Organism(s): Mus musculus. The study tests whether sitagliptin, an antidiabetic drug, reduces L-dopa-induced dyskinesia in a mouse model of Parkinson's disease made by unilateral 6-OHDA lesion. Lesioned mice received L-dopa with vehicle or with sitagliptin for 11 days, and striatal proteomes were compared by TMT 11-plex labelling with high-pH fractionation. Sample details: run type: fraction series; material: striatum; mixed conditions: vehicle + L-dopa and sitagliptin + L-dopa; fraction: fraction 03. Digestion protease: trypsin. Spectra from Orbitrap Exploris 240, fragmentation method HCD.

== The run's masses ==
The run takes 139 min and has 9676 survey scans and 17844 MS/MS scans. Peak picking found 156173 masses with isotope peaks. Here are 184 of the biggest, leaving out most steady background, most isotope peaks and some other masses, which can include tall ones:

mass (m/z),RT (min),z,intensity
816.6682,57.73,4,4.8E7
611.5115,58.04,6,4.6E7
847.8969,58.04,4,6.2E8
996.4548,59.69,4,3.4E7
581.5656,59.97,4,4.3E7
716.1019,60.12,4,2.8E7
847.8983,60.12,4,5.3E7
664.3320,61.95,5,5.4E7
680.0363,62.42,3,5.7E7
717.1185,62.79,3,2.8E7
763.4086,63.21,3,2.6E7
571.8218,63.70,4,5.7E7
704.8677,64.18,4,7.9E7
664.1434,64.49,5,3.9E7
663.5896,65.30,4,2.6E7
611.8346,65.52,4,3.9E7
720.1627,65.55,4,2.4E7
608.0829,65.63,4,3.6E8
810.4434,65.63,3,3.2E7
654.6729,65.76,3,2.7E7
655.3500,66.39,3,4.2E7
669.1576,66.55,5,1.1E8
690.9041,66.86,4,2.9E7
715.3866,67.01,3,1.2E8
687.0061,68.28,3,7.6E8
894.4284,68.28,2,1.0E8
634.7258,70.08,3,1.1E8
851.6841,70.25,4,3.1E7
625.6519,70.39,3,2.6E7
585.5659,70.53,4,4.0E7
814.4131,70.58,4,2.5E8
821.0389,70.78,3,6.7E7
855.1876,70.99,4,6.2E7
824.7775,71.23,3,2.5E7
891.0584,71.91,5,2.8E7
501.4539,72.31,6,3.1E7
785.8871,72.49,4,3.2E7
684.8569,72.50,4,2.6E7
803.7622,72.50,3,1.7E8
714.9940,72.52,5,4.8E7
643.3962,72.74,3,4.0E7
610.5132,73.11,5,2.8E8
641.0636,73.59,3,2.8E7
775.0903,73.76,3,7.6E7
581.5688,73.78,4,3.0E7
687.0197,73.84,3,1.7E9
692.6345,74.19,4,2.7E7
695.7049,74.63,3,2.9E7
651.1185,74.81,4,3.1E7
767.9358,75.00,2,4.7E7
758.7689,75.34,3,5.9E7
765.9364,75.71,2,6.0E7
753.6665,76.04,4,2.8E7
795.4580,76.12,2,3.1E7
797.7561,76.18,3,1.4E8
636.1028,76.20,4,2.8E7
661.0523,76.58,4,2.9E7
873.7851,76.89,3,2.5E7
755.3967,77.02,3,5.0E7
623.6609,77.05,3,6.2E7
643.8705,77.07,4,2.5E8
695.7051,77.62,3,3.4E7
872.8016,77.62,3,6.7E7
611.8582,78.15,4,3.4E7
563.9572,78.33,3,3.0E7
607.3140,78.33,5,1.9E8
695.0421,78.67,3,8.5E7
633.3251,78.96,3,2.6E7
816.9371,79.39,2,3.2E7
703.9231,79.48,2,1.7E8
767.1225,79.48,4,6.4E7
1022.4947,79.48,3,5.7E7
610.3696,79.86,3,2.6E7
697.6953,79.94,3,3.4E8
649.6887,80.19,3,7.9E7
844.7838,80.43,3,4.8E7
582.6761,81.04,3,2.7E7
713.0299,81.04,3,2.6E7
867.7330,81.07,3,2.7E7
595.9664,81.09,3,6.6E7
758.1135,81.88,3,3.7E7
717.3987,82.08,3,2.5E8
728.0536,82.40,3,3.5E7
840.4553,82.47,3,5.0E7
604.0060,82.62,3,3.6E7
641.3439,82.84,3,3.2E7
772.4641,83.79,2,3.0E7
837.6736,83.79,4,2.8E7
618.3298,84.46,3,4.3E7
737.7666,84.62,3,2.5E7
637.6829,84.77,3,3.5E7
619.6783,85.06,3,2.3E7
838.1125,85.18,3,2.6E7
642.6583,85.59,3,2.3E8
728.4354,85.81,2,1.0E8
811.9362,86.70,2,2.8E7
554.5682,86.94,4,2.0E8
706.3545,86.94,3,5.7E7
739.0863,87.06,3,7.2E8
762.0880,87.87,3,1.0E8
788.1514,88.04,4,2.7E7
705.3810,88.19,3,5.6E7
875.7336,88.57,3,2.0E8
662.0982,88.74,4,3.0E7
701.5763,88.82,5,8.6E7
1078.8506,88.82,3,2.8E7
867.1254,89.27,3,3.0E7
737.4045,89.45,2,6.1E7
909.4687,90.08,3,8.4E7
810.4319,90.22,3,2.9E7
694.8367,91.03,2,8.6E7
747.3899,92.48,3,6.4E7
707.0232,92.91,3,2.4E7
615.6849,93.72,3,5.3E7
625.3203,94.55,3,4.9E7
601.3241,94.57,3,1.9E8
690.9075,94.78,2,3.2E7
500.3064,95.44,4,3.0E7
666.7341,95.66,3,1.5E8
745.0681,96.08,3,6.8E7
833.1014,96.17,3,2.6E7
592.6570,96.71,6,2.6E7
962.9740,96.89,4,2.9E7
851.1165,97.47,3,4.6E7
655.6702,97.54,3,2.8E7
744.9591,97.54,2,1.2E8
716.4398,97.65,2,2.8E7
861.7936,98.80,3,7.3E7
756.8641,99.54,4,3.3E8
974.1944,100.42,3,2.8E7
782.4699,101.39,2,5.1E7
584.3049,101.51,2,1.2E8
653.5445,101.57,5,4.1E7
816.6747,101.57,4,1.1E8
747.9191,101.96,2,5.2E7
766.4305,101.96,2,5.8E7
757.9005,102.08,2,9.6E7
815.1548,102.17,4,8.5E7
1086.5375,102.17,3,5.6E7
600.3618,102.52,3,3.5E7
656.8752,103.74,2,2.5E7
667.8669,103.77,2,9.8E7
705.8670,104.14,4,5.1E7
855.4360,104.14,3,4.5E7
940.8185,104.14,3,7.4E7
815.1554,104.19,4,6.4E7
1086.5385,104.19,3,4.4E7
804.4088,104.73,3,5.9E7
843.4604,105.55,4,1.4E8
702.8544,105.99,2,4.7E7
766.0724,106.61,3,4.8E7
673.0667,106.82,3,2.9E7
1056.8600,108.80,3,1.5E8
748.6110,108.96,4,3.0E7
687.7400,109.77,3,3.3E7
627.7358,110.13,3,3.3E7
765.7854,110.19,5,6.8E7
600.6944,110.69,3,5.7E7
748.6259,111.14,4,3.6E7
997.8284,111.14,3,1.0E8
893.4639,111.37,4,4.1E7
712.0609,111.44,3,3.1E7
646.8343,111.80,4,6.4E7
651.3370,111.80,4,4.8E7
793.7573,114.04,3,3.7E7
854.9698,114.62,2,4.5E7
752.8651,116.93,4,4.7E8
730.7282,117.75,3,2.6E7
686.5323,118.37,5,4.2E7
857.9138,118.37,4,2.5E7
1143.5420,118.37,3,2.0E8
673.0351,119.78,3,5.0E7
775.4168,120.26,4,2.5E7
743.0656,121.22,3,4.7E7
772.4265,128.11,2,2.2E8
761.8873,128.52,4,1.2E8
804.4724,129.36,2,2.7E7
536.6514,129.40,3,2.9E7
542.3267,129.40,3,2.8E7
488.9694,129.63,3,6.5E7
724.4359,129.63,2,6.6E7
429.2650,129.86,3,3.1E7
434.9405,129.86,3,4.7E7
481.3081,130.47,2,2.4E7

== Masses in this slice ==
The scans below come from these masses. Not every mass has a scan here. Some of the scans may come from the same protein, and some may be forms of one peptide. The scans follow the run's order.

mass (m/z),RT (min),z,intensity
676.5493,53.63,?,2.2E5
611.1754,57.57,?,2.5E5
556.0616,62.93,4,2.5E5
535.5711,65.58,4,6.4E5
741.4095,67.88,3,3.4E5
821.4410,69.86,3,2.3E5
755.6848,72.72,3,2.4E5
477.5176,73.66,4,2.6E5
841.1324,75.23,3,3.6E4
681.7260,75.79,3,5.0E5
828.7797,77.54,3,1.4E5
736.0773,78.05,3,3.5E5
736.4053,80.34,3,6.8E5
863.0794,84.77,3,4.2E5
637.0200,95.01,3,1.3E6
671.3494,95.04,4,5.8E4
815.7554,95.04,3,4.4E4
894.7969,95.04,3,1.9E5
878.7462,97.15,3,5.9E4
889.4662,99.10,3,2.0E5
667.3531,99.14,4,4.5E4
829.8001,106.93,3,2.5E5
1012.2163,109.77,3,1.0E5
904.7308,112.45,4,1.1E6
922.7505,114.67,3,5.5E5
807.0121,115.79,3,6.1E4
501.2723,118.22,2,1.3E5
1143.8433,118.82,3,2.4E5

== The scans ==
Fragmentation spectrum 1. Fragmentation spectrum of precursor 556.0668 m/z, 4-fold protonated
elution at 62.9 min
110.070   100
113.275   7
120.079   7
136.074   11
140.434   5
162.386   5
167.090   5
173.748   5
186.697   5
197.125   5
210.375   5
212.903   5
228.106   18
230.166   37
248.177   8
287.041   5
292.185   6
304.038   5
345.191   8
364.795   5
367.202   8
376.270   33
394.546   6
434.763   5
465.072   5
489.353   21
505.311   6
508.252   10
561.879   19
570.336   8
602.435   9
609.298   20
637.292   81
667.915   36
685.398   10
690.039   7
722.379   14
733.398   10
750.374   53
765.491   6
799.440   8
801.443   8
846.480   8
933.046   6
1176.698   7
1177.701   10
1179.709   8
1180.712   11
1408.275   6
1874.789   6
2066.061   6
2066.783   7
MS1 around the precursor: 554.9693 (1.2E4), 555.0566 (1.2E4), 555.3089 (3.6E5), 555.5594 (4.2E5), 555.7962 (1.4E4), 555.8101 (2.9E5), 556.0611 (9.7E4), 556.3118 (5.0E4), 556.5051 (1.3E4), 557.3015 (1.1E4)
Marked peaks: 110.070 [immonium H] | 136.074 [immonium Y] | 230.166 [intact tag] | 345.191 [b1+] | 376.270 [y1+] | 489.353 [y2+] | 508.252 [b2+] | 561.879 [y5++] | 570.336 [int. PDK[+229.1629]] | 602.435 [y3+] | 609.298 [a3+] | 637.292 [b3+] | 667.915 [y7++] | 722.379 [a4+] | 733.398 [int. PDK[+229.1629]Y] | 750.374 [b4+] | 765.491 [y4+] | 846.480 [int. PDK[+229.1629]YI]
First choice: [+229.1629]-N[+0.9840]YELHPDK[+229.1629]YILK[+229.1629] (confidence 0.99)

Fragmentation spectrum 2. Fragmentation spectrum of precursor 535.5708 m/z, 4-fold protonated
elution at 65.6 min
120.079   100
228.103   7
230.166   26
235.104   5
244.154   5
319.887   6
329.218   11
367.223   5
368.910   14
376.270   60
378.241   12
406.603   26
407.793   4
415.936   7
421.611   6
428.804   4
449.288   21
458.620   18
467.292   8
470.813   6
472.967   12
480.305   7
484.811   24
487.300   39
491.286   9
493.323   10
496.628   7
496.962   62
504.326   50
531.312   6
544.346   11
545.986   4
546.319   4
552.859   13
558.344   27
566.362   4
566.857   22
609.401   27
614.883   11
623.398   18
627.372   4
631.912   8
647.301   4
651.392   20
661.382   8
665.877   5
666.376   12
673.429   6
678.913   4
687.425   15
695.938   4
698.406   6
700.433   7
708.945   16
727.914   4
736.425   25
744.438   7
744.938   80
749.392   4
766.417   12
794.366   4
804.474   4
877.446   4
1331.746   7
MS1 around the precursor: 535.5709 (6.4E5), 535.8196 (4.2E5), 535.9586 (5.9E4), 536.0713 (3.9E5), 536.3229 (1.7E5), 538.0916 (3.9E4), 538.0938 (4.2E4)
Marked peaks: 120.079 [immonium F] | 230.166 [intact tag] | 244.154 [y2-NH3++] | 329.218 [b4+++] | 376.270 [y1+] | 378.241 [b5+++] | 415.936 [b6+++] | 428.804 [b3++] | 458.620 [b7+++] | 484.811 [b4-NH3++] | 487.300 [y2-NH3+] | 493.323 [b4++] | 496.962 [b8+++] | 504.326 [y2+] | 531.312 [prec-NH3++++] | 545.986 [b9+++] | 546.319 [b9+++ 13C] | 558.344 [b5-NH3++] | 566.857 [b5++] | 614.883 [b6-NH3++] | 623.398 [b6++] | 651.392 [y3+] | 678.913 [b7-NH3++] | 687.425 [b7++] | 736.425 [b8-NH3++] | 744.938 [b8++] | 749.392 [y4-NH3+] | 766.417 [y4+] | 877.446 [y5-NH3+]
First choice: [+229.1629]-K[+229.1629]IREFIQDFQK[+229.1629] (confidence 0.99)

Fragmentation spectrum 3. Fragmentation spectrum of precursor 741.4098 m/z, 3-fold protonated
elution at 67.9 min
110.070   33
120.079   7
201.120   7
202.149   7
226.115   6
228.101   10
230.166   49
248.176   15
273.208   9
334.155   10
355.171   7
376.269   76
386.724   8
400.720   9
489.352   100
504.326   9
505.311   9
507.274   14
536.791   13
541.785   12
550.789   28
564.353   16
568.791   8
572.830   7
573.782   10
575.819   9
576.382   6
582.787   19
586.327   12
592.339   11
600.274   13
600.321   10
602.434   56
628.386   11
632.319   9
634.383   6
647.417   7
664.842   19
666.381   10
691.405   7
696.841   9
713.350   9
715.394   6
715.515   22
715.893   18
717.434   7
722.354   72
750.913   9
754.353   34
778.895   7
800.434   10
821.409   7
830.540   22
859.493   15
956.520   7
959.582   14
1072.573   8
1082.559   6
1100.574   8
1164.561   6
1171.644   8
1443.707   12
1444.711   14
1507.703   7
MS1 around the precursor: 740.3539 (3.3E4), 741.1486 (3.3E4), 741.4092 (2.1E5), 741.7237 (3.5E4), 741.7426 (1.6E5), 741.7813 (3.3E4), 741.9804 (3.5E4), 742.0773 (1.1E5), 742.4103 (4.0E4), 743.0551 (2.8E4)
Marked peaks: 230.166 [intact tag] | 376.269 [y1+] | 489.352 [y2+] | 573.782 [b9-H2O++] | 582.787 [b9++] | 602.434 [y3+] | 632.319 [b10++] | 696.841 [b11++] | 715.515 [y4+] | 754.353 [b12++] | 800.434 [b5-CH4SO+] | 830.540 [y5+] | 956.520 [b7-CH4SO+] | 959.582 [y6+] | 1100.574 [b9-CH4SO+] | 1164.561 [b9+] | 1443.707 [b12-CH4SO+] | 1444.711 [b12-CH4SO+ 13C] | 1507.703 [b12+]
First choice: [+229.1629]-RTM[+15.9949]TEVGGSVEDLILK[+229.1629] (confidence 0.90)

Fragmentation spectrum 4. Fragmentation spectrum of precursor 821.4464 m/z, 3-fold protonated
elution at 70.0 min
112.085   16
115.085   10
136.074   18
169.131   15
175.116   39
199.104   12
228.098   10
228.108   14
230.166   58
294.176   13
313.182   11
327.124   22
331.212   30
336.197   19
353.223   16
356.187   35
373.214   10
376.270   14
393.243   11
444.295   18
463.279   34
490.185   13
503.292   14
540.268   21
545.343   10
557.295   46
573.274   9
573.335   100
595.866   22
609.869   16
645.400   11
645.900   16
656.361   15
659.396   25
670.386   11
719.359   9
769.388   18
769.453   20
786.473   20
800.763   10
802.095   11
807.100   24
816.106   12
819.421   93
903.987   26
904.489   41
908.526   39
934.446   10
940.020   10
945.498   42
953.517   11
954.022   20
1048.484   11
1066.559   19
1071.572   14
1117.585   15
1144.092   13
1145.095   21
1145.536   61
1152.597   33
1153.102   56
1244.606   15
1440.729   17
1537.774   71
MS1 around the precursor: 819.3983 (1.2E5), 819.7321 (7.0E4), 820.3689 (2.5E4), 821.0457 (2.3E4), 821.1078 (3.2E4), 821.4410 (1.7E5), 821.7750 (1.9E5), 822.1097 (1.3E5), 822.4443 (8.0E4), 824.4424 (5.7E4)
Marked peaks: 112.085 [immonium R-NH3] | 136.074 [immonium Y] | 175.116 [y1+] | 199.104 [int. PT] | 230.166 [intact tag] | 294.176 [int. PPV] | 327.124 [int. PND] | 331.212 [b1+] | 353.223 [int. PVR] | 356.187 [y3-NH3+] | 373.214 [y3+] | 393.243 [int. PPVV] | 444.295 [b2+] | 463.279 [b6++] | 490.185 [int. PNDY] | 503.292 [b7-NH3++] | 540.268 [y5-NH3+] | 545.343 [a3+] | 557.295 [y5+] | 573.274 [y10++] | 573.335 [b3+] | 609.869 [b9++] | 656.361 [y6+] | 659.396 [b10++] | 670.386 [b4+] | 769.388 [y14++] | 769.453 [b5+] | 819.421 [y7+] | 903.987 [b14++] | 904.489 [b14++ 13C] | 908.526 [b6-NH3+] | 934.446 [y8+] | 945.498 [y17++] | 953.517 [b15++] | 954.022 [b15++ 13C] | 1048.484 [y9+] | 1066.559 [y19++] | 1145.536 [y10+] | 1244.606 [y11+] | 1440.729 [y13+] | 1537.774 [y14+]
First choice: [+229.1629]-TLEPVRPPVVPNDYVPSPTR (confidence 0.99)

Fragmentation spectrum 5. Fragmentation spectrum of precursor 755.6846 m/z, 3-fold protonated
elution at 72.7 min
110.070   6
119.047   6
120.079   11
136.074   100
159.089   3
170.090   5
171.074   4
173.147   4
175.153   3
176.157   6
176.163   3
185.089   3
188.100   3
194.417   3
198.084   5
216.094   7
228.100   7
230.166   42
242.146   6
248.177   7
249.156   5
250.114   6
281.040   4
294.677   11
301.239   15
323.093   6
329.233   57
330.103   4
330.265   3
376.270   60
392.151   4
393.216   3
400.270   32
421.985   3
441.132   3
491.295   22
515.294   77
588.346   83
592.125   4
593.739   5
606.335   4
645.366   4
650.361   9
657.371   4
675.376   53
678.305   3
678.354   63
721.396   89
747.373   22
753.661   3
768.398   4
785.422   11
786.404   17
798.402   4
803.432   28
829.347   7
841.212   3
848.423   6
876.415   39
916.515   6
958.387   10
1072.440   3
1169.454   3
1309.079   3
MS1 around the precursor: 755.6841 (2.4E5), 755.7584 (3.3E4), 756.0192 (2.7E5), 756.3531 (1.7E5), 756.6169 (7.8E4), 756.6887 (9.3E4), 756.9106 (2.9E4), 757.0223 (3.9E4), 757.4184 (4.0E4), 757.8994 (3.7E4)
Marked peaks: 136.074 [immonium Y] | 185.089 [int. SP] | 188.100 [int. QS-CO] | 198.084 [int. QS-H2O] | 216.094 [int. QS] | 230.166 [intact tag] | 242.146 [int. IQ] | 281.040 [int. C[+47.9847]E] | 294.677 [y3++] | 301.239 [a1+] | 329.233 [b1+] | 376.270 [y1+] | 392.151 [int. NNY] | 393.216 [y5-H2O++] | 400.270 [b2+] | 491.295 [y2+] | 515.294 [b3+] | 588.346 [y3+] | 650.361 [a4+] | 657.371 [y4-H2O+] | 675.376 [y4+] | 678.354 [b4+] | 785.422 [y5-H2O+] | 786.404 [y5-NH3+] | 803.432 [y5+] | 829.347 [b5+] | 916.515 [y6+] | 958.387 [b6+]
First choice: [+229.1629]-VADYC[+47.9847]ENNYIQSPDK[+229.1629] (confidence 0.90)

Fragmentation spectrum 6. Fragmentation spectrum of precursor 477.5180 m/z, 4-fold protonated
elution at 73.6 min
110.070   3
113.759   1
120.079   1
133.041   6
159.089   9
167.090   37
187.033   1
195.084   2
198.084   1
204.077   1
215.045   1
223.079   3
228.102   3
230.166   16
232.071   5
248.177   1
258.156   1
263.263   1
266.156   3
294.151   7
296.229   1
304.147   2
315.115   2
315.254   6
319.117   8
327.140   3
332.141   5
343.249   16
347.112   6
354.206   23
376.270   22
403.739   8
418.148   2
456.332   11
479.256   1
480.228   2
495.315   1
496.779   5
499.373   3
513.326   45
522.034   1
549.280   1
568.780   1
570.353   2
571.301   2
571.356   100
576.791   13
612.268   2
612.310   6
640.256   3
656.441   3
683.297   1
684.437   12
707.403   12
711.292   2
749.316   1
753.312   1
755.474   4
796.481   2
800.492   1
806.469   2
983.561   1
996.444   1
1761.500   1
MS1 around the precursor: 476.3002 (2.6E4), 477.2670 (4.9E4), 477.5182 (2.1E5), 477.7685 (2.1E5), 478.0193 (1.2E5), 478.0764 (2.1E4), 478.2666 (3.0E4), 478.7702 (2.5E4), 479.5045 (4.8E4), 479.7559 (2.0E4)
Marked peaks: 110.070 [immonium H] | 133.041 [immonium C(cam)] | 159.089 [immonium W] | 204.077 [int. AC[+57.0215]-CO] | 230.166 [intact tag] | 232.071 [int. AC[+57.0215]] | 266.156 [int. VH[+57.0215]-CO] | 294.151 [int. VH[+57.0215]] | 304.147 [int. H[+57.0215]H-CO] | 315.254 [a1+] | 319.117 [int. C[+57.0215]W-CO] | 332.141 [int. H[+57.0215]H] | 343.249 [b1+] | 347.112 [int. C[+57.0215]W] | 354.206 [y3++] | 376.270 [y1+] | 403.739 [y4++] | 418.148 [int. AC[+57.0215]W] | 456.332 [b2+] | 480.228 [int. WVH[+57.0215]] | 495.315 [y2-H2O+] | 496.779 [y5++] | 513.326 [y2+] | 571.356 [b3+] | 576.791 [y6++] | 612.310 [y7++] | 640.256 [int. C[+57.0215]WVH[+57.0215]] | 656.441 [a4+] | 684.437 [b4+] | 707.403 [y3+] | 755.474 [b5+] | 806.469 [y4+]
First choice: [+229.1629]-ILDIAC[+57.0215]WVH[+57.0215]HK[+229.1629] (confidence 0.75)

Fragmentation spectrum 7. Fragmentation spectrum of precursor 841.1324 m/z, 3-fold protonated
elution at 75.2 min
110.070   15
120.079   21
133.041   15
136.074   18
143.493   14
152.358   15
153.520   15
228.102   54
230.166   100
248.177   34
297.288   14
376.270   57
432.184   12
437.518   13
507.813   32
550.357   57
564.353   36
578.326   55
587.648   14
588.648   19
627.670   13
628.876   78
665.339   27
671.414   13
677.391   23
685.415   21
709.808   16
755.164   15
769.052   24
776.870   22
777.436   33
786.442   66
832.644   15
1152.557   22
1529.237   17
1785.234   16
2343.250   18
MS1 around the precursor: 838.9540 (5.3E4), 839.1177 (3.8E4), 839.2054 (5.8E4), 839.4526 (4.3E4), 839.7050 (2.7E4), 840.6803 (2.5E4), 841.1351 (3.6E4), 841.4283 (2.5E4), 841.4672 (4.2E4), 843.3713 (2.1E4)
Marked peaks: 133.041 [immonium C(cam)] | 230.166 [intact tag] | 376.270 [y1+] | 507.813 [b5++] | 564.353 [b6++] | 578.326 [y3+] | 628.876 [b7++] | 677.391 [y4+] | 685.415 [b8++] | 777.436 [b10-H2O++] | 786.442 [b10++] | 1152.557 [y8+]
First choice: [+229.1629]-LK[+229.1629]AENLELSDLC[+57.0215]VSDK[+229.1629] (confidence 0.99)

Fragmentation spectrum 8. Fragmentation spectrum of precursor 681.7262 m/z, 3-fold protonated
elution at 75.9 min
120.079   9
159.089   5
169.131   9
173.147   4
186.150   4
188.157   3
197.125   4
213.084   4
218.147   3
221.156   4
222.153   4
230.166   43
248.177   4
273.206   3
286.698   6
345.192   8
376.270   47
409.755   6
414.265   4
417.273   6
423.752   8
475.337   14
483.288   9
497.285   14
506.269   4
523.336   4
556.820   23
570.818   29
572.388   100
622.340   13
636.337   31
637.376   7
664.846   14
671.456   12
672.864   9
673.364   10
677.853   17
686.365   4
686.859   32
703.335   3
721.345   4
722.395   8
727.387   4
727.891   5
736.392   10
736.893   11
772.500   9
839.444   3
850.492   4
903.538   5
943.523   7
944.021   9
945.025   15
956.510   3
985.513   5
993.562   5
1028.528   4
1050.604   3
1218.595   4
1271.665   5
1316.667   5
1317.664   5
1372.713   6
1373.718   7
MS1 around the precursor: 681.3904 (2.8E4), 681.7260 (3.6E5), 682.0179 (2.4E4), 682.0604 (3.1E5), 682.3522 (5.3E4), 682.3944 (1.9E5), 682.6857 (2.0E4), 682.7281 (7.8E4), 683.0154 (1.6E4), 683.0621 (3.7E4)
Marked peaks: 120.079 [immonium F] | 169.131 [int. VP-CO] | 197.125 [int. VP] | 230.166 [intact tag] | 286.698 [y3++] | 345.192 [b1+] | 376.270 [y1+] | 423.752 [b4++] | 475.337 [y2+] | 497.285 [b5++] | 570.818 [b6++] | 572.388 [y3+] | 636.337 [b7++] | 671.456 [y4+] | 677.853 [b8-H2O++] | 686.859 [b8++] | 727.387 [b9-H2O++] | 727.891 [b9-H2O++ 13C] | 736.392 [b9++] | 736.893 [b9++ 13C] | 772.500 [y5+] | 903.538 [y6+] | 993.562 [b5+] | 1050.604 [y7+] | 1271.665 [b7+] | 1372.713 [b8+] | 1373.718 [b8+ 13C]
First choice: [+229.1629]-DGSK[+229.1629]FFMTVPVK[+229.1629] (confidence 0.99)

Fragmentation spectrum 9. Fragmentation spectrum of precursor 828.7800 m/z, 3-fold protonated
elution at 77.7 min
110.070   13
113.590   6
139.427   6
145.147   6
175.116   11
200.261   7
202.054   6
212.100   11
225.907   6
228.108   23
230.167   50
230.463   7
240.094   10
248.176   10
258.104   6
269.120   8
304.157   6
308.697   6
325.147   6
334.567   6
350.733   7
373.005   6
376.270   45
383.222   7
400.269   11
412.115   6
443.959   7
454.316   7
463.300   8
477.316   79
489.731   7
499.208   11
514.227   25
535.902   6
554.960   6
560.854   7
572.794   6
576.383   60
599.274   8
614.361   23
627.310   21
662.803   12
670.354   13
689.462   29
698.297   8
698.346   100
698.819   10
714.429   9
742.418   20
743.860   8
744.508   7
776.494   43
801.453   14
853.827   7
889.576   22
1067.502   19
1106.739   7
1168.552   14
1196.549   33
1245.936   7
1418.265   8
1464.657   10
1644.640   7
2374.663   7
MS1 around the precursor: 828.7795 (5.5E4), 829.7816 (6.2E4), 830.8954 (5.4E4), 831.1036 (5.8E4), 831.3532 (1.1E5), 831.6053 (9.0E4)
Marked peaks: 212.100 [int. PN] | 230.167 [intact tag] | 240.094 [int. EQ-H2O] | 258.104 [int. EQ] | 376.270 [y1+] | 477.316 [y2+] | 489.731 [b9-H2O++] | 499.208 [int. PNSAE] | 514.227 [b4+] | 576.383 [y3+] | 627.310 [b5+] | 662.803 [b12++] | 670.354 [a6+] | 689.462 [y4+] | 698.346 [b6+] | 776.494 [y5+] | 889.576 [y6+] | 1067.502 [b10+] | 1168.552 [a11+] | 1196.549 [b11+] | 1464.657 [b14-H2O+]
First choice: RNQDLAPNSAEQASILSLVTK[+229.1629] (confidence 0.99)

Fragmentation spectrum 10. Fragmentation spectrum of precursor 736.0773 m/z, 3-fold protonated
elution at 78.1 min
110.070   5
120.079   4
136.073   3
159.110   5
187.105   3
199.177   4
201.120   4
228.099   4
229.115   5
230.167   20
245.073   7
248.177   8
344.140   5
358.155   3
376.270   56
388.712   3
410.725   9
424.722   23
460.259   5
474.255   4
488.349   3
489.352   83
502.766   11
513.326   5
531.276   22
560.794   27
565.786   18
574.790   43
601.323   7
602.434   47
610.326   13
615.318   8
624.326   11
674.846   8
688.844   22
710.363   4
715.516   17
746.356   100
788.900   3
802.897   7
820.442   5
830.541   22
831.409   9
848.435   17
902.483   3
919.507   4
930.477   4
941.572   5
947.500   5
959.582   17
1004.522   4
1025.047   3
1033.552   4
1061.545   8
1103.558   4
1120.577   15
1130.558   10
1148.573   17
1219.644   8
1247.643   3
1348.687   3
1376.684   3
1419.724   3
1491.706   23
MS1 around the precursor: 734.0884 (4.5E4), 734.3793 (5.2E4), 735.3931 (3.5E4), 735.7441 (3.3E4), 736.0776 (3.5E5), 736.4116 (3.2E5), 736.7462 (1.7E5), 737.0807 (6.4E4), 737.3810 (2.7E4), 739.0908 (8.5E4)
Relative to scan 3, the neutral mass is about 16.00 Da lighter. The peaks in common include scan 3's y1+, y2+, y3+, y4+, y5+ and y6+. Moved by the same mass, divided by the ion's charge: scan 3's b9+ to 1148.573, b9++ to 574.790, b10++ to 624.326, b11++ to 688.844, b12+ to 1491.706.
Marked peaks: 159.110 [int. SV-CO] | 187.105 [int. SV] | 201.120 [int. EV-CO] | 229.115 [int. EV] | 230.167 [intact tag] | 245.073 [int. ED] | 344.140 [int. VED] | 358.155 [int. EDL] | 376.270 [y1+] | 424.722 [b5++] | 474.255 [b6++] | 489.352 [y2+] | 502.766 [b7++] | 531.276 [b8++] | 565.786 [b9-H2O++] | 574.790 [b9++] | 601.323 [b3-NH3+] | 602.434 [y3+] | 615.318 [b10-H2O++] | 624.326 [b10++] | 688.844 [b11++] | 715.516 [y4+] | 746.356 [b12++] | 802.897 [b13++] | 820.442 [a5+] | 830.541 [y5+] | 831.409 [b5-NH3+] | 848.435 [b5+] | 919.507 [a6+] | 930.477 [b6-NH3+] | 941.572 [y6-H2O+] | 947.500 [b6+] | 959.582 [y6+] | 1004.522 [b7+] | 1033.552 [a8+] | 1061.545 [b8+] | 1120.577 [a9+] | 1130.558 [b9-H2O+] | 1148.573 [b9+] | 1219.644 [a10+] | 1247.643 [b10+] | 1348.687 [a11+] | 1376.684 [b11+] | 1491.706 [b12+]
First choice: [+229.1629]-RTMTEVGGSVEDLILK[+229.1629] (confidence 0.99)

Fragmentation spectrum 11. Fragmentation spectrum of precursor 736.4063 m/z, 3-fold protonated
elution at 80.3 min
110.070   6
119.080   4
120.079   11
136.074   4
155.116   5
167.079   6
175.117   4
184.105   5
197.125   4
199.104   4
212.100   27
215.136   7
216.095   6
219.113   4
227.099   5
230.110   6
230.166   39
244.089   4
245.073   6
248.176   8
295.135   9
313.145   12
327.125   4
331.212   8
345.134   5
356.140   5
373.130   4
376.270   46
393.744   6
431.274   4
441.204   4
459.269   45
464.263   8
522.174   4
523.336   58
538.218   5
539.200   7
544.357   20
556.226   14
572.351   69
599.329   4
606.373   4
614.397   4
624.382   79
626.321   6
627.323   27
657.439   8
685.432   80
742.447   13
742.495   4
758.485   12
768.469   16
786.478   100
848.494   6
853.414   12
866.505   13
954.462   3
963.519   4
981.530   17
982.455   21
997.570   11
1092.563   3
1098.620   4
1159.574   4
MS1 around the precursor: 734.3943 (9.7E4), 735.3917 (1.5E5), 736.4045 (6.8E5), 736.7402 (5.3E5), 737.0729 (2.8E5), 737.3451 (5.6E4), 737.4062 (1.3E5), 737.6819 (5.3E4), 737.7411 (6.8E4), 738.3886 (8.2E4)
Marked peaks: 120.079 [immonium F] | 184.105 [int. PN-CO] | 197.125 [int. LT-H2O] | 199.104 [int. TP] | 212.100 [int. PN] | 215.136 [int. LT] | 216.095 [int. NT] | 230.110 [int. TQ] | 230.166 [intact tag] | 244.089 [int. QD] | 245.073 [int. DE] | 295.135 [int. TPN-H2O] | 313.145 [int. TPN] | 327.125 [int. TQD-H2O] | 331.212 [b1+] | 345.134 [int. TQD] | 373.130 [int. QDE] | 376.270 [y1+] | 431.274 [a2+] | 441.204 [int. PNTQ] | 459.269 [b2+] | 523.336 [y2+] | 544.357 [a3+] | 556.226 [int. PNTQD] | 572.351 [b3+] | 606.373 [y3-H2O+] | 624.382 [y3+] | 657.439 [a4+] | 685.432 [b4+] | 758.485 [a5+] | 768.469 [b5-H2O+] | 786.478 [b5+] | 848.494 [y5-H2O+] | 866.505 [y5+] | 963.519 [y6-H2O+] | 981.530 [y6+] | 997.570 [b7+] | 1092.563 [y7-NH3+] | 1098.620 [b8+]
First choice: [+229.1629]-TQILTPNTQDELTFK[+229.1629] (confidence 0.99)

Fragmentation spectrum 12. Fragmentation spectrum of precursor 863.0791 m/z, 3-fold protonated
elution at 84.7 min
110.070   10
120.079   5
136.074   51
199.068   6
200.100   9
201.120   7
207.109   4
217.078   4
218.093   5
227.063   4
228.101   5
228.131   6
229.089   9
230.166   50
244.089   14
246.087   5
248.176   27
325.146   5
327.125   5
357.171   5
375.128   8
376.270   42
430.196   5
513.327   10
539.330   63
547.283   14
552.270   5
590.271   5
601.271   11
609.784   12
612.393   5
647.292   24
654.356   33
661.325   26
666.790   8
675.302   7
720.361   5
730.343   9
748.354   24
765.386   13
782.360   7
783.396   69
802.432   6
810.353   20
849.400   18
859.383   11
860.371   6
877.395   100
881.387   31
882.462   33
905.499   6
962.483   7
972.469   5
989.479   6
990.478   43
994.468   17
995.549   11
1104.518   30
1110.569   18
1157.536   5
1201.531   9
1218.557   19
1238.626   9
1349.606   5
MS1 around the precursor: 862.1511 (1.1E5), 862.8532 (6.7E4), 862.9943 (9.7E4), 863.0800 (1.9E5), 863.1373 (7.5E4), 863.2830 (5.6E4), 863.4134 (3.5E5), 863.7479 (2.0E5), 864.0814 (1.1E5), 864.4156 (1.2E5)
Marked peaks: no ion series assigned
First choice: not identified

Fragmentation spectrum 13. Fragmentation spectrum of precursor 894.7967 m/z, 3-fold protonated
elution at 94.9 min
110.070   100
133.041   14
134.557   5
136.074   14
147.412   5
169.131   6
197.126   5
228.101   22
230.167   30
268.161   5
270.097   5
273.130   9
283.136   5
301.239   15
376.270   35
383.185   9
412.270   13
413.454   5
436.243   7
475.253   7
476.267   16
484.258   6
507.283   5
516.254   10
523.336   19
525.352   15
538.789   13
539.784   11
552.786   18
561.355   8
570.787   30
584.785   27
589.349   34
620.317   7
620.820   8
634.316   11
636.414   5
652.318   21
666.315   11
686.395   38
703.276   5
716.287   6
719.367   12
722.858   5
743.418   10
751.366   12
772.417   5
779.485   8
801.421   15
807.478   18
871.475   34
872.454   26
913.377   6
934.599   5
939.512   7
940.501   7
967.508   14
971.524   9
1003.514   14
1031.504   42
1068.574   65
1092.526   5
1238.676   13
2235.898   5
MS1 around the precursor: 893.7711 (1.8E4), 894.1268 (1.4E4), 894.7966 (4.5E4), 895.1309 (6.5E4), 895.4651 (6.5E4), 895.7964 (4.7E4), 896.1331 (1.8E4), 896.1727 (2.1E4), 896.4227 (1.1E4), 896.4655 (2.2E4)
Marked peaks: 110.070 [immonium H] | 133.041 [immonium C(cam)] | 136.074 [immonium Y] | 169.131 [int. PV-CO] | 197.126 [int. PV] | 230.167 [intact tag] | 268.161 [int. LPG] | 283.136 [int. PGQ] | 301.239 [a1+] | 376.270 [y1+] | 383.185 [int. PVAD] | 412.270 [b2-CH4SO+] | 476.267 [b2+] | 523.336 [y2+] | 525.352 [b3-CH4SO+] | 561.355 [a3+] | 584.785 [b8++] | 589.349 [b3+] | 666.315 [b9++] | 686.395 [y3+] | 722.858 [b10++] | 743.418 [b5+] | 751.366 [b11++] | 801.421 [y4+] | 807.478 [b6-CH4SO+] | 871.475 [b6+] | 872.454 [y5+] | 967.508 [b7-CH4SO+] | 971.524 [y6+] | 1003.514 [a7+] | 1031.504 [b7+] | 1068.574 [y7+] | 1238.676 [y9+]
First choice: [+229.1629]-VM[+15.9949]LPGQC[+57.0215]HYLGLPVADYFK[+229.1629] (confidence 0.99)

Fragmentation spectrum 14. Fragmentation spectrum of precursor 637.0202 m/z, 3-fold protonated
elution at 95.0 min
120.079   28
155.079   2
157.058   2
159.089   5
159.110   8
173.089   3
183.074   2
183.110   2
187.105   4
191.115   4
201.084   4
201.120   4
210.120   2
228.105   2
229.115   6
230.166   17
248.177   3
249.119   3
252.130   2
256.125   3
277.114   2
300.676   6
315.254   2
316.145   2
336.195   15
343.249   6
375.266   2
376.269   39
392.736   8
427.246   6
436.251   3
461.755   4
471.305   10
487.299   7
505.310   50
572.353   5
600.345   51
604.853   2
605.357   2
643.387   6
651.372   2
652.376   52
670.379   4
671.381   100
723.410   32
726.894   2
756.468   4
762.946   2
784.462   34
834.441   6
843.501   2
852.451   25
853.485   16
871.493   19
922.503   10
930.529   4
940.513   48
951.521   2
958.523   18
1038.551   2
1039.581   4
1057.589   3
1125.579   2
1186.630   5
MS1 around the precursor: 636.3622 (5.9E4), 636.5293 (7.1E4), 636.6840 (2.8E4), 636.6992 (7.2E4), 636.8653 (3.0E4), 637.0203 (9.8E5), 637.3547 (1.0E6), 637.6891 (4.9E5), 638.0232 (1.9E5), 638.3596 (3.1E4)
Marked peaks: 120.079 [immonium F] | 159.110 [int. SV-CO] | 173.089 [int. EA-CO] | 183.074 [int. EA-H2O] | 183.110 [int. LS-H2O] | 187.105 [int. SV] | 201.084 [int. EA] | 201.120 [int. LS] | 229.115 [int. VE] | 230.166 [intact tag] | 249.119 [int. FE-CO] | 277.114 [int. FE] | 315.254 [a1+] | 316.145 [int. SVE] | 343.249 [b1+] | 376.269 [y1+] | 471.305 [b2+] | 487.299 [y2-H2O+] | 505.310 [y2+] | 572.353 [a3+] | 600.345 [b3+] | 643.387 [a4+] | 652.376 [y3+] | 671.381 [b4+] | 723.410 [y4+] | 756.468 [a5+] | 784.462 [b5+] | 834.441 [y5-H2O+] | 843.501 [a6+] | 852.451 [y5+] | 853.485 [b6-H2O+] | 871.493 [b6+] | 930.529 [a7+] | 940.513 [b7-H2O+] | 951.521 [y6+] | 958.523 [b7+] | 1038.551 [y7+] | 1039.581 [b8-H2O+] | 1057.589 [b8+] | 1125.579 [y8+] | 1186.630 [b9+]
First choice: [+229.1629]-LQEALSSVEAFEK[+229.1629] (confidence 0.99)

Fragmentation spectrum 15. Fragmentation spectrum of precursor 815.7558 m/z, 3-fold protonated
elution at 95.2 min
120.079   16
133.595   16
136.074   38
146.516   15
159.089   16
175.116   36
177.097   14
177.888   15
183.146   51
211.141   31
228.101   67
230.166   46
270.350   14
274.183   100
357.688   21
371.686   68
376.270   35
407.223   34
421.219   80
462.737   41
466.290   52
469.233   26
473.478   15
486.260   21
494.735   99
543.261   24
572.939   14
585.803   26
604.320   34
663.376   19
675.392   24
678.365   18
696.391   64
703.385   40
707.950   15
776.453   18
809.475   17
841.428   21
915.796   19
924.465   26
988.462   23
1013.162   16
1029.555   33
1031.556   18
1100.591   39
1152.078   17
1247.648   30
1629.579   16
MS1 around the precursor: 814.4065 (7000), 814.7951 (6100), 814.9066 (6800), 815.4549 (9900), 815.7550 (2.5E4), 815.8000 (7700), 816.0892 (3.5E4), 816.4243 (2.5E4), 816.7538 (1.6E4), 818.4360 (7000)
Marked peaks: 120.079 [immonium F] | 136.074 [immonium Y] | 175.116 [y1+] | 183.146 [int. PL-CO] | 211.141 [int. PL] | 230.166 [intact tag] | 274.183 [y2+] | 371.686 [b4++] | 421.219 [b5++] | 466.290 [b2+] | 469.233 [y4-NH3+] | 486.260 [y4+] | 494.735 [b6++] | 543.261 [b7++] | 678.365 [b4-CH4SO+] | 696.391 [y6+] | 809.475 [y7+] | 841.428 [b5+] | 924.465 [b6-CH4SO+] | 988.462 [b6+] | 1029.555 [y9+] | 1100.591 [y10+] | 1247.648 [y11+]
First choice: [+229.1629]-VHM[+15.9949]EVM[+15.9949]PLFAGYLPLPDVR (confidence 0.99)

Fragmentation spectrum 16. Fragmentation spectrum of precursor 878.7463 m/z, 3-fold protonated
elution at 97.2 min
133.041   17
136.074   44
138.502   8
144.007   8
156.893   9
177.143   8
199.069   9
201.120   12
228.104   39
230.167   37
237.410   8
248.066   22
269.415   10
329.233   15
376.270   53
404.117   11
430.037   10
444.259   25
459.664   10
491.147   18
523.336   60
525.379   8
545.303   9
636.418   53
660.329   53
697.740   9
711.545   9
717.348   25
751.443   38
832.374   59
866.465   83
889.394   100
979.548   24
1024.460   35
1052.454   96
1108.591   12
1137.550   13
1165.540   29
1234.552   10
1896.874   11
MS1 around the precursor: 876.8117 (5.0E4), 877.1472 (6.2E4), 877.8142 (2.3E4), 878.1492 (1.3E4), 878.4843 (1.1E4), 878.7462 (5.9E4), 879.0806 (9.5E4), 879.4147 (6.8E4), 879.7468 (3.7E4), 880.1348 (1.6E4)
Marked peaks: 133.041 [immonium C(cam)] | 136.074 [immonium Y] | 201.120 [int. IS] | 230.167 [intact tag] | 248.066 [int. SC[+57.0215]] | 329.233 [b1+] | 376.270 [y1+] | 404.117 [int. C[+57.0215]NE] | 444.259 [b2+] | 491.147 [int. SC[+57.0215]NE] | 523.336 [y2+] | 545.303 [b3+] | 636.418 [y3+] | 660.329 [b4+] | 717.348 [b5+] | 751.443 [y4+] | 832.374 [b6+] | 866.465 [y5+] | 889.394 [b7+] | 979.548 [y6+] | 1024.460 [a8+] | 1052.454 [b8+] | 1108.591 [y7+] | 1137.550 [a9+] | 1165.540 [b9+] | 1234.552 [b10-H2O+]
First choice: [+229.1629]-VDTDGN[+0.9840]GYISC[+57.0215]NELN[+0.9840]DLFK[+229.1629] (confidence 0.99)

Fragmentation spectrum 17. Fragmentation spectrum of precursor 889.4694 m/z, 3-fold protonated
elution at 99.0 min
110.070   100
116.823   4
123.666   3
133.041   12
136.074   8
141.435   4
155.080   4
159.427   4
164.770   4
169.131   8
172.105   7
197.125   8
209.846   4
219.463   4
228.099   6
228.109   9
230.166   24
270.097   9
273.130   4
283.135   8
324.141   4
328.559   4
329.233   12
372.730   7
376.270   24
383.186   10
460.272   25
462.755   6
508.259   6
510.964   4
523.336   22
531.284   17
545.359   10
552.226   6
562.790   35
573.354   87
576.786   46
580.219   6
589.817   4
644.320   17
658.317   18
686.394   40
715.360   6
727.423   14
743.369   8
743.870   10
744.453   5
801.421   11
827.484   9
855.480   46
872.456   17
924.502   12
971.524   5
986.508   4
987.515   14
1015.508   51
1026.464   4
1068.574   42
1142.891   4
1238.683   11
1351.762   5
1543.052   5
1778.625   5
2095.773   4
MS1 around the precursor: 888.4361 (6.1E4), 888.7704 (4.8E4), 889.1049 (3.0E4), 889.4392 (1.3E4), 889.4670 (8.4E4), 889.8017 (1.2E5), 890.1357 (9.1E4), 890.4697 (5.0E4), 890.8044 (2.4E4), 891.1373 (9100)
Compared with scan 13, this peptide measures about 15.98 Da lighter. Recurring here: that scan's y1+, y2+, y3+, y4+, y5+, y6+, y7+ and y9+. Moved by the same mass, divided by the ion's charge: that scan's b3+ to 573.354, b5+ to 727.423, b6+ to 855.480, b7+ to 1015.508, b8++ to 576.786.
Marked peaks: 110.070 [immonium H] | 133.041 [immonium C(cam)] | 136.074 [immonium Y] | 155.080 [int. PG] | 169.131 [int. PV-CO] | 197.125 [int. PV] | 230.166 [intact tag] | 283.135 [int. PGQ] | 329.233 [b1+] | 376.270 [y1+] | 383.186 [int. PVAD] | 460.272 [b2+] | 523.336 [y2+] | 545.359 [a3+] | 573.354 [b3+] | 576.786 [b8++] | 580.219 [int. PGQC[+57.0215]H] | 658.317 [b9++] | 686.394 [y3+] | 727.423 [b5+] | 743.369 [b11++] | 743.870 [b11++ 13C] | 801.421 [y4+] | 827.484 [a6+] | 855.480 [b6+] | 872.456 [y5+] | 971.524 [y6+] | 987.515 [a7+] | 1015.508 [b7+] | 1068.574 [y7+] | 1238.683 [y9+] | 1351.762 [y10+]
First choice: [+229.1629]-VMLPGQC[+57.0215]HYLGLPVADYFK[+229.1629] (confidence 0.99)

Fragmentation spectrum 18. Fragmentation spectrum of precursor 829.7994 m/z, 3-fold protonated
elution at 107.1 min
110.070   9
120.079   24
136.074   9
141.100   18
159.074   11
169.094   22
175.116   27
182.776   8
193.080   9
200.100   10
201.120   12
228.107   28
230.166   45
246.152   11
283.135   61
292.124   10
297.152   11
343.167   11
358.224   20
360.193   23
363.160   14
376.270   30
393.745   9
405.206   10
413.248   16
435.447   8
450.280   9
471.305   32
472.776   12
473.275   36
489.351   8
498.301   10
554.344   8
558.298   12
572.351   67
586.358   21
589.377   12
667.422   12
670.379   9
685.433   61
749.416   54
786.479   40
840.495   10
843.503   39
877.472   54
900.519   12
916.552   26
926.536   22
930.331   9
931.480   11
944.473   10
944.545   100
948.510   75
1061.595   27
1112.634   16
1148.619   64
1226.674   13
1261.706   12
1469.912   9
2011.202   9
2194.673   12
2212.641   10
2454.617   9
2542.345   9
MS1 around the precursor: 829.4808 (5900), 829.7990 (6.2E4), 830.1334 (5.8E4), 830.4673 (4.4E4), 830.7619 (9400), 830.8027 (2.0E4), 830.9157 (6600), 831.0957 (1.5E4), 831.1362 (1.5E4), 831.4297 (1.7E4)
Marked peaks: 136.074 [immonium Y] | 141.100 [int. PA-CO] | 159.074 [int. TG] | 169.094 [int. PA] | 175.116 [y1+] | 200.100 [int. AQ] | 201.120 [int. IS] | 230.166 [intact tag] | 246.152 [y2+] | 283.135 [int. PAN] | 292.124 [int. QY] | 343.167 [y3-NH3+] | 358.224 [b1+] | 360.193 [y3+] | 363.160 [int. AQY] | 405.206 [int. QYL] | 471.305 [b2+] | 473.275 [y4+] | 554.344 [b3-H2O+] | 572.351 [b3+] | 586.358 [y5+] | 667.422 [b4-H2O+] | 685.433 [b4+] | 749.416 [y6+] | 786.479 [b5+] | 843.503 [b6+] | 877.472 [y7+] | 916.552 [a7+] | 926.536 [b7-H2O+] | 931.480 [y8-NH3+] | 944.545 [b7+] | 948.510 [y8+] | 1061.595 [y9+] | 1112.634 [b9+] | 1148.619 [y10+] | 1226.674 [b10+] | 1261.706 [y11+]
First choice: [+229.1629]-QITITGTPANISLAQYLINAR (confidence 0.99)

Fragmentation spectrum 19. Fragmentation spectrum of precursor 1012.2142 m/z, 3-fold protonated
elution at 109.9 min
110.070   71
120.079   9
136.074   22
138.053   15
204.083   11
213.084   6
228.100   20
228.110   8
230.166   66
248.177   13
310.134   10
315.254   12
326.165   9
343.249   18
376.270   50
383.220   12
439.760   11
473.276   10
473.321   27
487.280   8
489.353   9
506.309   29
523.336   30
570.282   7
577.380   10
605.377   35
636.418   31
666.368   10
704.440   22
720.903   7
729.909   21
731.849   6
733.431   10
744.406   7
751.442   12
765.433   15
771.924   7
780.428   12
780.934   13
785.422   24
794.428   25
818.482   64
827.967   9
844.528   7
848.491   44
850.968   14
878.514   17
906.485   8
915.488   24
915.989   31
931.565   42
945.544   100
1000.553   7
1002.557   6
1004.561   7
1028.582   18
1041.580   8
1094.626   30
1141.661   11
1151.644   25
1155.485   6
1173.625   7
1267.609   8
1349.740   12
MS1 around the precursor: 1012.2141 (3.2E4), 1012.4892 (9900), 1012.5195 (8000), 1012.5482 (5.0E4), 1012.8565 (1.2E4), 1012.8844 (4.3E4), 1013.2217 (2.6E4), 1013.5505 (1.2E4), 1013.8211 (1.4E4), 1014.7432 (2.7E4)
Marked peaks: 110.070 [immonium H] | 120.079 [immonium F] | 136.074 [immonium Y] | 213.084 [int. PD] | 230.166 [intact tag] | 310.134 [int. PPD] | 315.254 [a1+] | 326.165 [int. PDI] | 343.249 [b1+] | 376.270 [y1+] | 473.276 [y6++] | 506.309 [b2+] | 523.336 [y2+] | 570.282 [int. PPDIF] | 577.380 [a3+] | 605.377 [b3+] | 636.418 [y3+] | 704.440 [b4+] | 733.431 [y4-H2O+] | 751.442 [y4+] | 785.422 [b12-H2O++] | 794.428 [b12++] | 818.482 [b5+] | 848.491 [y5+] | 850.968 [b13++] | 906.485 [b14-H2O++] | 915.488 [b14++] | 915.989 [b14++ 13C] | 931.565 [b6+] | 945.544 [y6+] | 1028.582 [y7-CH4SO+] | 1094.626 [b7+] | 1141.661 [y8-CH4SO+] | 1151.644 [b8+] | 1349.740 [b10+]
First choice: [+229.1629]-LYVVNLYGPTHTLELM[+15.9949]PPDIFK[+229.1629] (confidence 0.99)

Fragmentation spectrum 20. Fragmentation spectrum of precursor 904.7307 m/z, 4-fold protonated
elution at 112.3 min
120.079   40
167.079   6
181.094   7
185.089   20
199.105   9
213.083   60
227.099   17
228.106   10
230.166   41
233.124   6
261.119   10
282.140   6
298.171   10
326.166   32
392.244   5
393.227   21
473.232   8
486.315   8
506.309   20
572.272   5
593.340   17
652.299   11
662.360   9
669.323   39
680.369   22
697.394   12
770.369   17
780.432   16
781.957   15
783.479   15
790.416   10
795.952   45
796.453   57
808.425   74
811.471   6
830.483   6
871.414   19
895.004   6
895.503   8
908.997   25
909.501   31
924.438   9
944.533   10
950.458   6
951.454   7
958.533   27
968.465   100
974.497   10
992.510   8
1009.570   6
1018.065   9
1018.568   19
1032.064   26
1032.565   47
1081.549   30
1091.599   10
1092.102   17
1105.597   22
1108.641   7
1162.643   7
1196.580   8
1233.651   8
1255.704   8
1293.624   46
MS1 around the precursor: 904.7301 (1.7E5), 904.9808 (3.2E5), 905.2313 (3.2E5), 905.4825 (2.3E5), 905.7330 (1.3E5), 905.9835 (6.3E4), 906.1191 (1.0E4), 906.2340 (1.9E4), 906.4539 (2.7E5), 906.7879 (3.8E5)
Marked peaks: 120.079 [immonium F] | 167.079 [int. PS-H2O] | 181.094 [int. PT-H2O] | 185.089 [int. PS] | 199.105 [int. PT] | 213.083 [int. PD] | 227.099 [int. PE] | 230.166 [intact tag] | 233.124 [int. PY-CO] | 261.119 [int. PY] | 298.171 [int. PSI] | 326.166 [int. PEV] | 393.227 [b1+] | 473.232 [int. PEVF] | 486.315 [int. QK[+229.1629]] | 506.309 [b2+] | 572.272 [y4+] | 593.340 [b3+] | 652.299 [y5-NH3+] | 662.360 [b4-H2O+] | 669.323 [y5+] | 680.369 [b4+] | 770.369 [y6+] | 780.432 [a5+] | 783.479 [int. PSIQK[+229.1629]] | 790.416 [b5-H2O+] | 795.952 [b10++] | 796.453 [b10++ 13C] | 808.425 [b5+] | 871.414 [y7+] | 908.997 [b12++] | 909.501 [b12++ 13C] | 950.458 [y8-H2O+] | 958.533 [b13++] | 968.465 [y8+] | 974.497 [b7-H2O+] | 992.510 [b7+] | 1032.064 [b14++] | 1032.565 [b14++ 13C] | 1081.549 [y9+] | 1105.597 [b8+] | 1196.580 [y10+] | 1233.651 [b9+] | 1293.624 [y11+]
First choice: [+229.1629]-YLSSQPSIQK[+229.1629]PEVFFLPDLPTTPYFSR (confidence 0.99)

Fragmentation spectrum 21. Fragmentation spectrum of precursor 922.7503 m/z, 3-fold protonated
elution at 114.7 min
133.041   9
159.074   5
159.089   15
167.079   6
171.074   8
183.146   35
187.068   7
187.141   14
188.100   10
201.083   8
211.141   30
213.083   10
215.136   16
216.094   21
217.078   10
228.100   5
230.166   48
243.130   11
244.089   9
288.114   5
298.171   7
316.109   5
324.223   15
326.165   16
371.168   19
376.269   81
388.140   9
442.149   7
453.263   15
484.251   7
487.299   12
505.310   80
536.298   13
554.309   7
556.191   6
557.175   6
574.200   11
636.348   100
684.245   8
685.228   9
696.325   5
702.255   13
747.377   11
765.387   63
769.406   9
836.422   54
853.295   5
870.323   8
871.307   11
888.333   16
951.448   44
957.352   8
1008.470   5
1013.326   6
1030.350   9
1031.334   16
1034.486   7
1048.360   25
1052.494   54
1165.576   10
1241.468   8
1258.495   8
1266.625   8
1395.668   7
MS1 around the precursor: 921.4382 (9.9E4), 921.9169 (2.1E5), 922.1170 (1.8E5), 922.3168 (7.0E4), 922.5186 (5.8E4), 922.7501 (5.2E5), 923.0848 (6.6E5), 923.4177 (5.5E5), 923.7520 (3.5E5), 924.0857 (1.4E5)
Marked peaks: 133.041 [immonium C(cam)] | 159.074 [int. TG] | 159.089 [immonium W] | 183.146 [int. PL-CO] | 187.068 [int. DA] | 187.141 [int. TL-CO] | 188.100 [a2+] | 201.083 [int. AE] | 211.141 [int. PL] | 215.136 [int. TL] | 216.094 [b2+] | 217.078 [int. TD] | 230.166 [intact tag] | 243.130 [int. LE] | 244.089 [int. DQ] | 288.114 [int. TDA] | 316.109 [int. DAE] | 324.223 [int. PLL] | 371.168 [int. C[+57.0215]PL] | 376.269 [y1+] | 388.140 [b4+] | 442.149 [b5-NH3+] | 453.263 [int. PLLE] | 484.251 [int. C[+57.0215]PLL] | 487.299 [y2-H2O+] | 505.310 [y2+] | 554.309 [int. PLLET] | 556.191 [b6-H2O+] | 557.175 [b6-NH3+] | 574.200 [b6+] | 636.348 [y3+] | 684.245 [b7-H2O+] | 685.228 [b7-NH3+] | 702.255 [b7+] | 747.377 [y4-H2O+] | 765.387 [y4+] | 836.422 [y5+] | 870.323 [b8-H2O+] | 871.307 [b8-NH3+] | 888.333 [b8+] | 951.448 [y6+] | 1030.350 [b9-H2O+] | 1031.334 [b9-NH3+] | 1034.486 [y7-H2O+] | 1048.360 [b9+] | 1052.494 [y7+] | 1165.576 [y8+] | 1241.468 [b11-NH3+] | 1258.495 [b11+] | 1266.625 [y9+] | 1395.668 [y10+]
First choice: NTGDADQWC[+57.0215]PLLETLTDAEMEK[+229.1629] (confidence 0.99)

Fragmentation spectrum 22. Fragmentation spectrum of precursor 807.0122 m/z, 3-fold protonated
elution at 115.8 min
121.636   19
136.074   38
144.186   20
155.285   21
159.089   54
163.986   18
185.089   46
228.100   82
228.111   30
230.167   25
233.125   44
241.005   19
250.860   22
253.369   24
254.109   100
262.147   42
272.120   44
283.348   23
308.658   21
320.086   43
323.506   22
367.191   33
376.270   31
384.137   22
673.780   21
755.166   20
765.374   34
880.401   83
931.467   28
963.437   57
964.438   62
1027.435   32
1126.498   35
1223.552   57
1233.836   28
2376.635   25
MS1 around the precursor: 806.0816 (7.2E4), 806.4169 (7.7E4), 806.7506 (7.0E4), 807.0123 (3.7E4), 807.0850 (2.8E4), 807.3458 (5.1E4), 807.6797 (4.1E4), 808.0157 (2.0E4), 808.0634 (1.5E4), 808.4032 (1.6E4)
Marked peaks: 136.074 [immonium Y] | 159.089 [immonium W] | 185.089 [b2+] | 254.109 [b3-H2O+] | 262.147 [y2+] | 272.120 [b3+] | 320.086 [int. M[+15.9949]GD] | 367.191 [b4-H2O+] | 765.374 [y6+] | 880.401 [y7+] | 963.437 [y8-CH4SO+] | 964.438 [y8-CH4SO+ 13C] | 1027.435 [y8+] | 1126.498 [y9-CH4SO+] | 1223.552 [y10-CH4SO+]
First choice: [+42.0106]-AASLWM[+15.9949]GDLEPYM[+15.9949]DENFISR (confidence 0.90)

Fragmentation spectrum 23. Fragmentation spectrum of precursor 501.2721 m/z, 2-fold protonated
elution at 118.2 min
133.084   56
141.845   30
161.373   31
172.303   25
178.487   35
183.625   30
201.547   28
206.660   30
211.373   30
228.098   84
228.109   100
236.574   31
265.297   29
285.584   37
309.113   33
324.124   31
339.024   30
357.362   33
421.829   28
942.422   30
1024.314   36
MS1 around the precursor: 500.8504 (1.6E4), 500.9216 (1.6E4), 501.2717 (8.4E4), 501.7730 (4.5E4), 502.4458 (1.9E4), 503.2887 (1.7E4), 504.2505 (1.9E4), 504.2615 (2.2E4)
Marked peaks: no ion series assigned
First choice: unassigned

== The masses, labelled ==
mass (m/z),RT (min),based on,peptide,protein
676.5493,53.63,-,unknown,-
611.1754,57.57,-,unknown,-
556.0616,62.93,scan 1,[+229.1629]-N[+0.9840]YELHPDK[+229.1629]YILK[+229.1629],Ctsd
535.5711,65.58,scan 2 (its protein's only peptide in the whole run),[+229.1629]-K[+229.1629]IREFIQDFQK[+229.1629],Gapvd1 (rests on one peptide)
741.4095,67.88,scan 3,[+229.1629]-RTM[+15.9949]TEVGGSVEDLILK[+229.1629],Ctsd
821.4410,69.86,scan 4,[+229.1629]-TLEPVRPPVVPNDYVPSPTR,Abi2
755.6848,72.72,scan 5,[+229.1629]-VADYC[+47.9847]ENNYIQSPDK[+229.1629],Abi2
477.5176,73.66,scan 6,[+229.1629]-ILDIAC[+57.0215]WVH[+57.0215]HK[+229.1629] (uncertain),"Ctsd, if the peptide is right"
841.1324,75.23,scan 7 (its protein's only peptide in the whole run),[+229.1629]-LK[+229.1629]AENLELSDLC[+57.0215]VSDK[+229.1629],Ehbp1 (rests on one peptide)
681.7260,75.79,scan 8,[+229.1629]-DGSK[+229.1629]FFMTVPVK[+229.1629],Dpp10
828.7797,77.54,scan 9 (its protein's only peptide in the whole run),RNQDLAPNSAEQASILSLVTK[+229.1629],Ilf2 (rests on one peptide)
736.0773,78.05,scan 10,[+229.1629]-RTMTEVGGSVEDLILK[+229.1629],Ctsd
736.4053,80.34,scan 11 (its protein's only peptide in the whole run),[+229.1629]-TQILTPNTQDELTFK[+229.1629],Galk2 (rests on one peptide)
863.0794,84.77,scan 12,unknown,-
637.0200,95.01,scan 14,[+229.1629]-LQEALSSVEAFEK[+229.1629],Trappc10
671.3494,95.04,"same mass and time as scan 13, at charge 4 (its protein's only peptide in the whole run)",[+229.1629]-VM[+15.9949]LPGQC[+57.0215]HYLGLPVADYFK[+229.1629],Eri3 (rests on one peptide)
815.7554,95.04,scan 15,[+229.1629]-VHM[+15.9949]EVM[+15.9949]PLFAGYLPLPDVR,Trappc10
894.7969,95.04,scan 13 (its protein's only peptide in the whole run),[+229.1629]-VM[+15.9949]LPGQC[+57.0215]HYLGLPVADYFK[+229.1629],Eri3 (rests on one peptide)
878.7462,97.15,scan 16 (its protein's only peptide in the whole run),[+229.1629]-VDTDGN[+0.9840]GYISC[+57.0215]NELN[+0.9840]DLFK[+229.1629],Lcp1 (rests on one peptide)
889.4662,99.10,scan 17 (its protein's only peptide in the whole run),[+229.1629]-VMLPGQC[+57.0215]HYLGLPVADYFK[+229.1629],Eri3 (rests on one peptide)
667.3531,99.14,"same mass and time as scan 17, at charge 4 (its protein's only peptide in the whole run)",[+229.1629]-VMLPGQC[+57.0215]HYLGLPVADYFK[+229.1629],Eri3 (rests on one peptide)
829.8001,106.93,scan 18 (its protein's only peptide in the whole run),[+229.1629]-QITITGTPANISLAQYLINAR,Pcbp3 (rests on one peptide)
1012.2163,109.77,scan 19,[+229.1629]-LYVVNLYGPTHTLELM[+15.9949]PPDIFK[+229.1629],Dpp10
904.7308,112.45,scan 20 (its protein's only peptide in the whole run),[+229.1629]-YLSSQPSIQK[+229.1629]PEVFFLPDLPTTPYFSR,Asphd2 (rests on one peptide)
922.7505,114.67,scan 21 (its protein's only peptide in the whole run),NTGDADQWC[+57.0215]PLLETLTDAEMEK[+229.1629],Smarcb1 (rests on one peptide)
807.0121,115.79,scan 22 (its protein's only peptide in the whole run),[+42.0106]-AASLWM[+15.9949]GDLEPYM[+15.9949]DENFISR,Trnau1ap (rests on one peptide)
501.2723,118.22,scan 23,unknown,-
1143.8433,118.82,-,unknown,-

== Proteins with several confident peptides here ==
- Scans 1, 3 and 10: 2 peptides of Cathepsin D (Ctsd, P18242). These scans cover residues 34-49 and 344-355 of its 410 residues. Scan 6 may belong here too.
- Scans 4 and 5: 2 peptides of Abl interactor 2 (Abi2, P62484). These scans cover residues 29-43 and 194-213 of its 446 residues.
- Scans 8 and 19: 2 peptides of Inactive dipeptidyl peptidase 10 (Dpp10, Q6NXK7). These scans cover residues 295-316 and 381-392 of its 797 residues.
- Scans 14 and 15: 2 peptides of Trafficking protein particle complex subunit 10 (Trappc10, Q3TLI0). These scans cover residues 444-456 and 1144-1162 of its 1258 residues.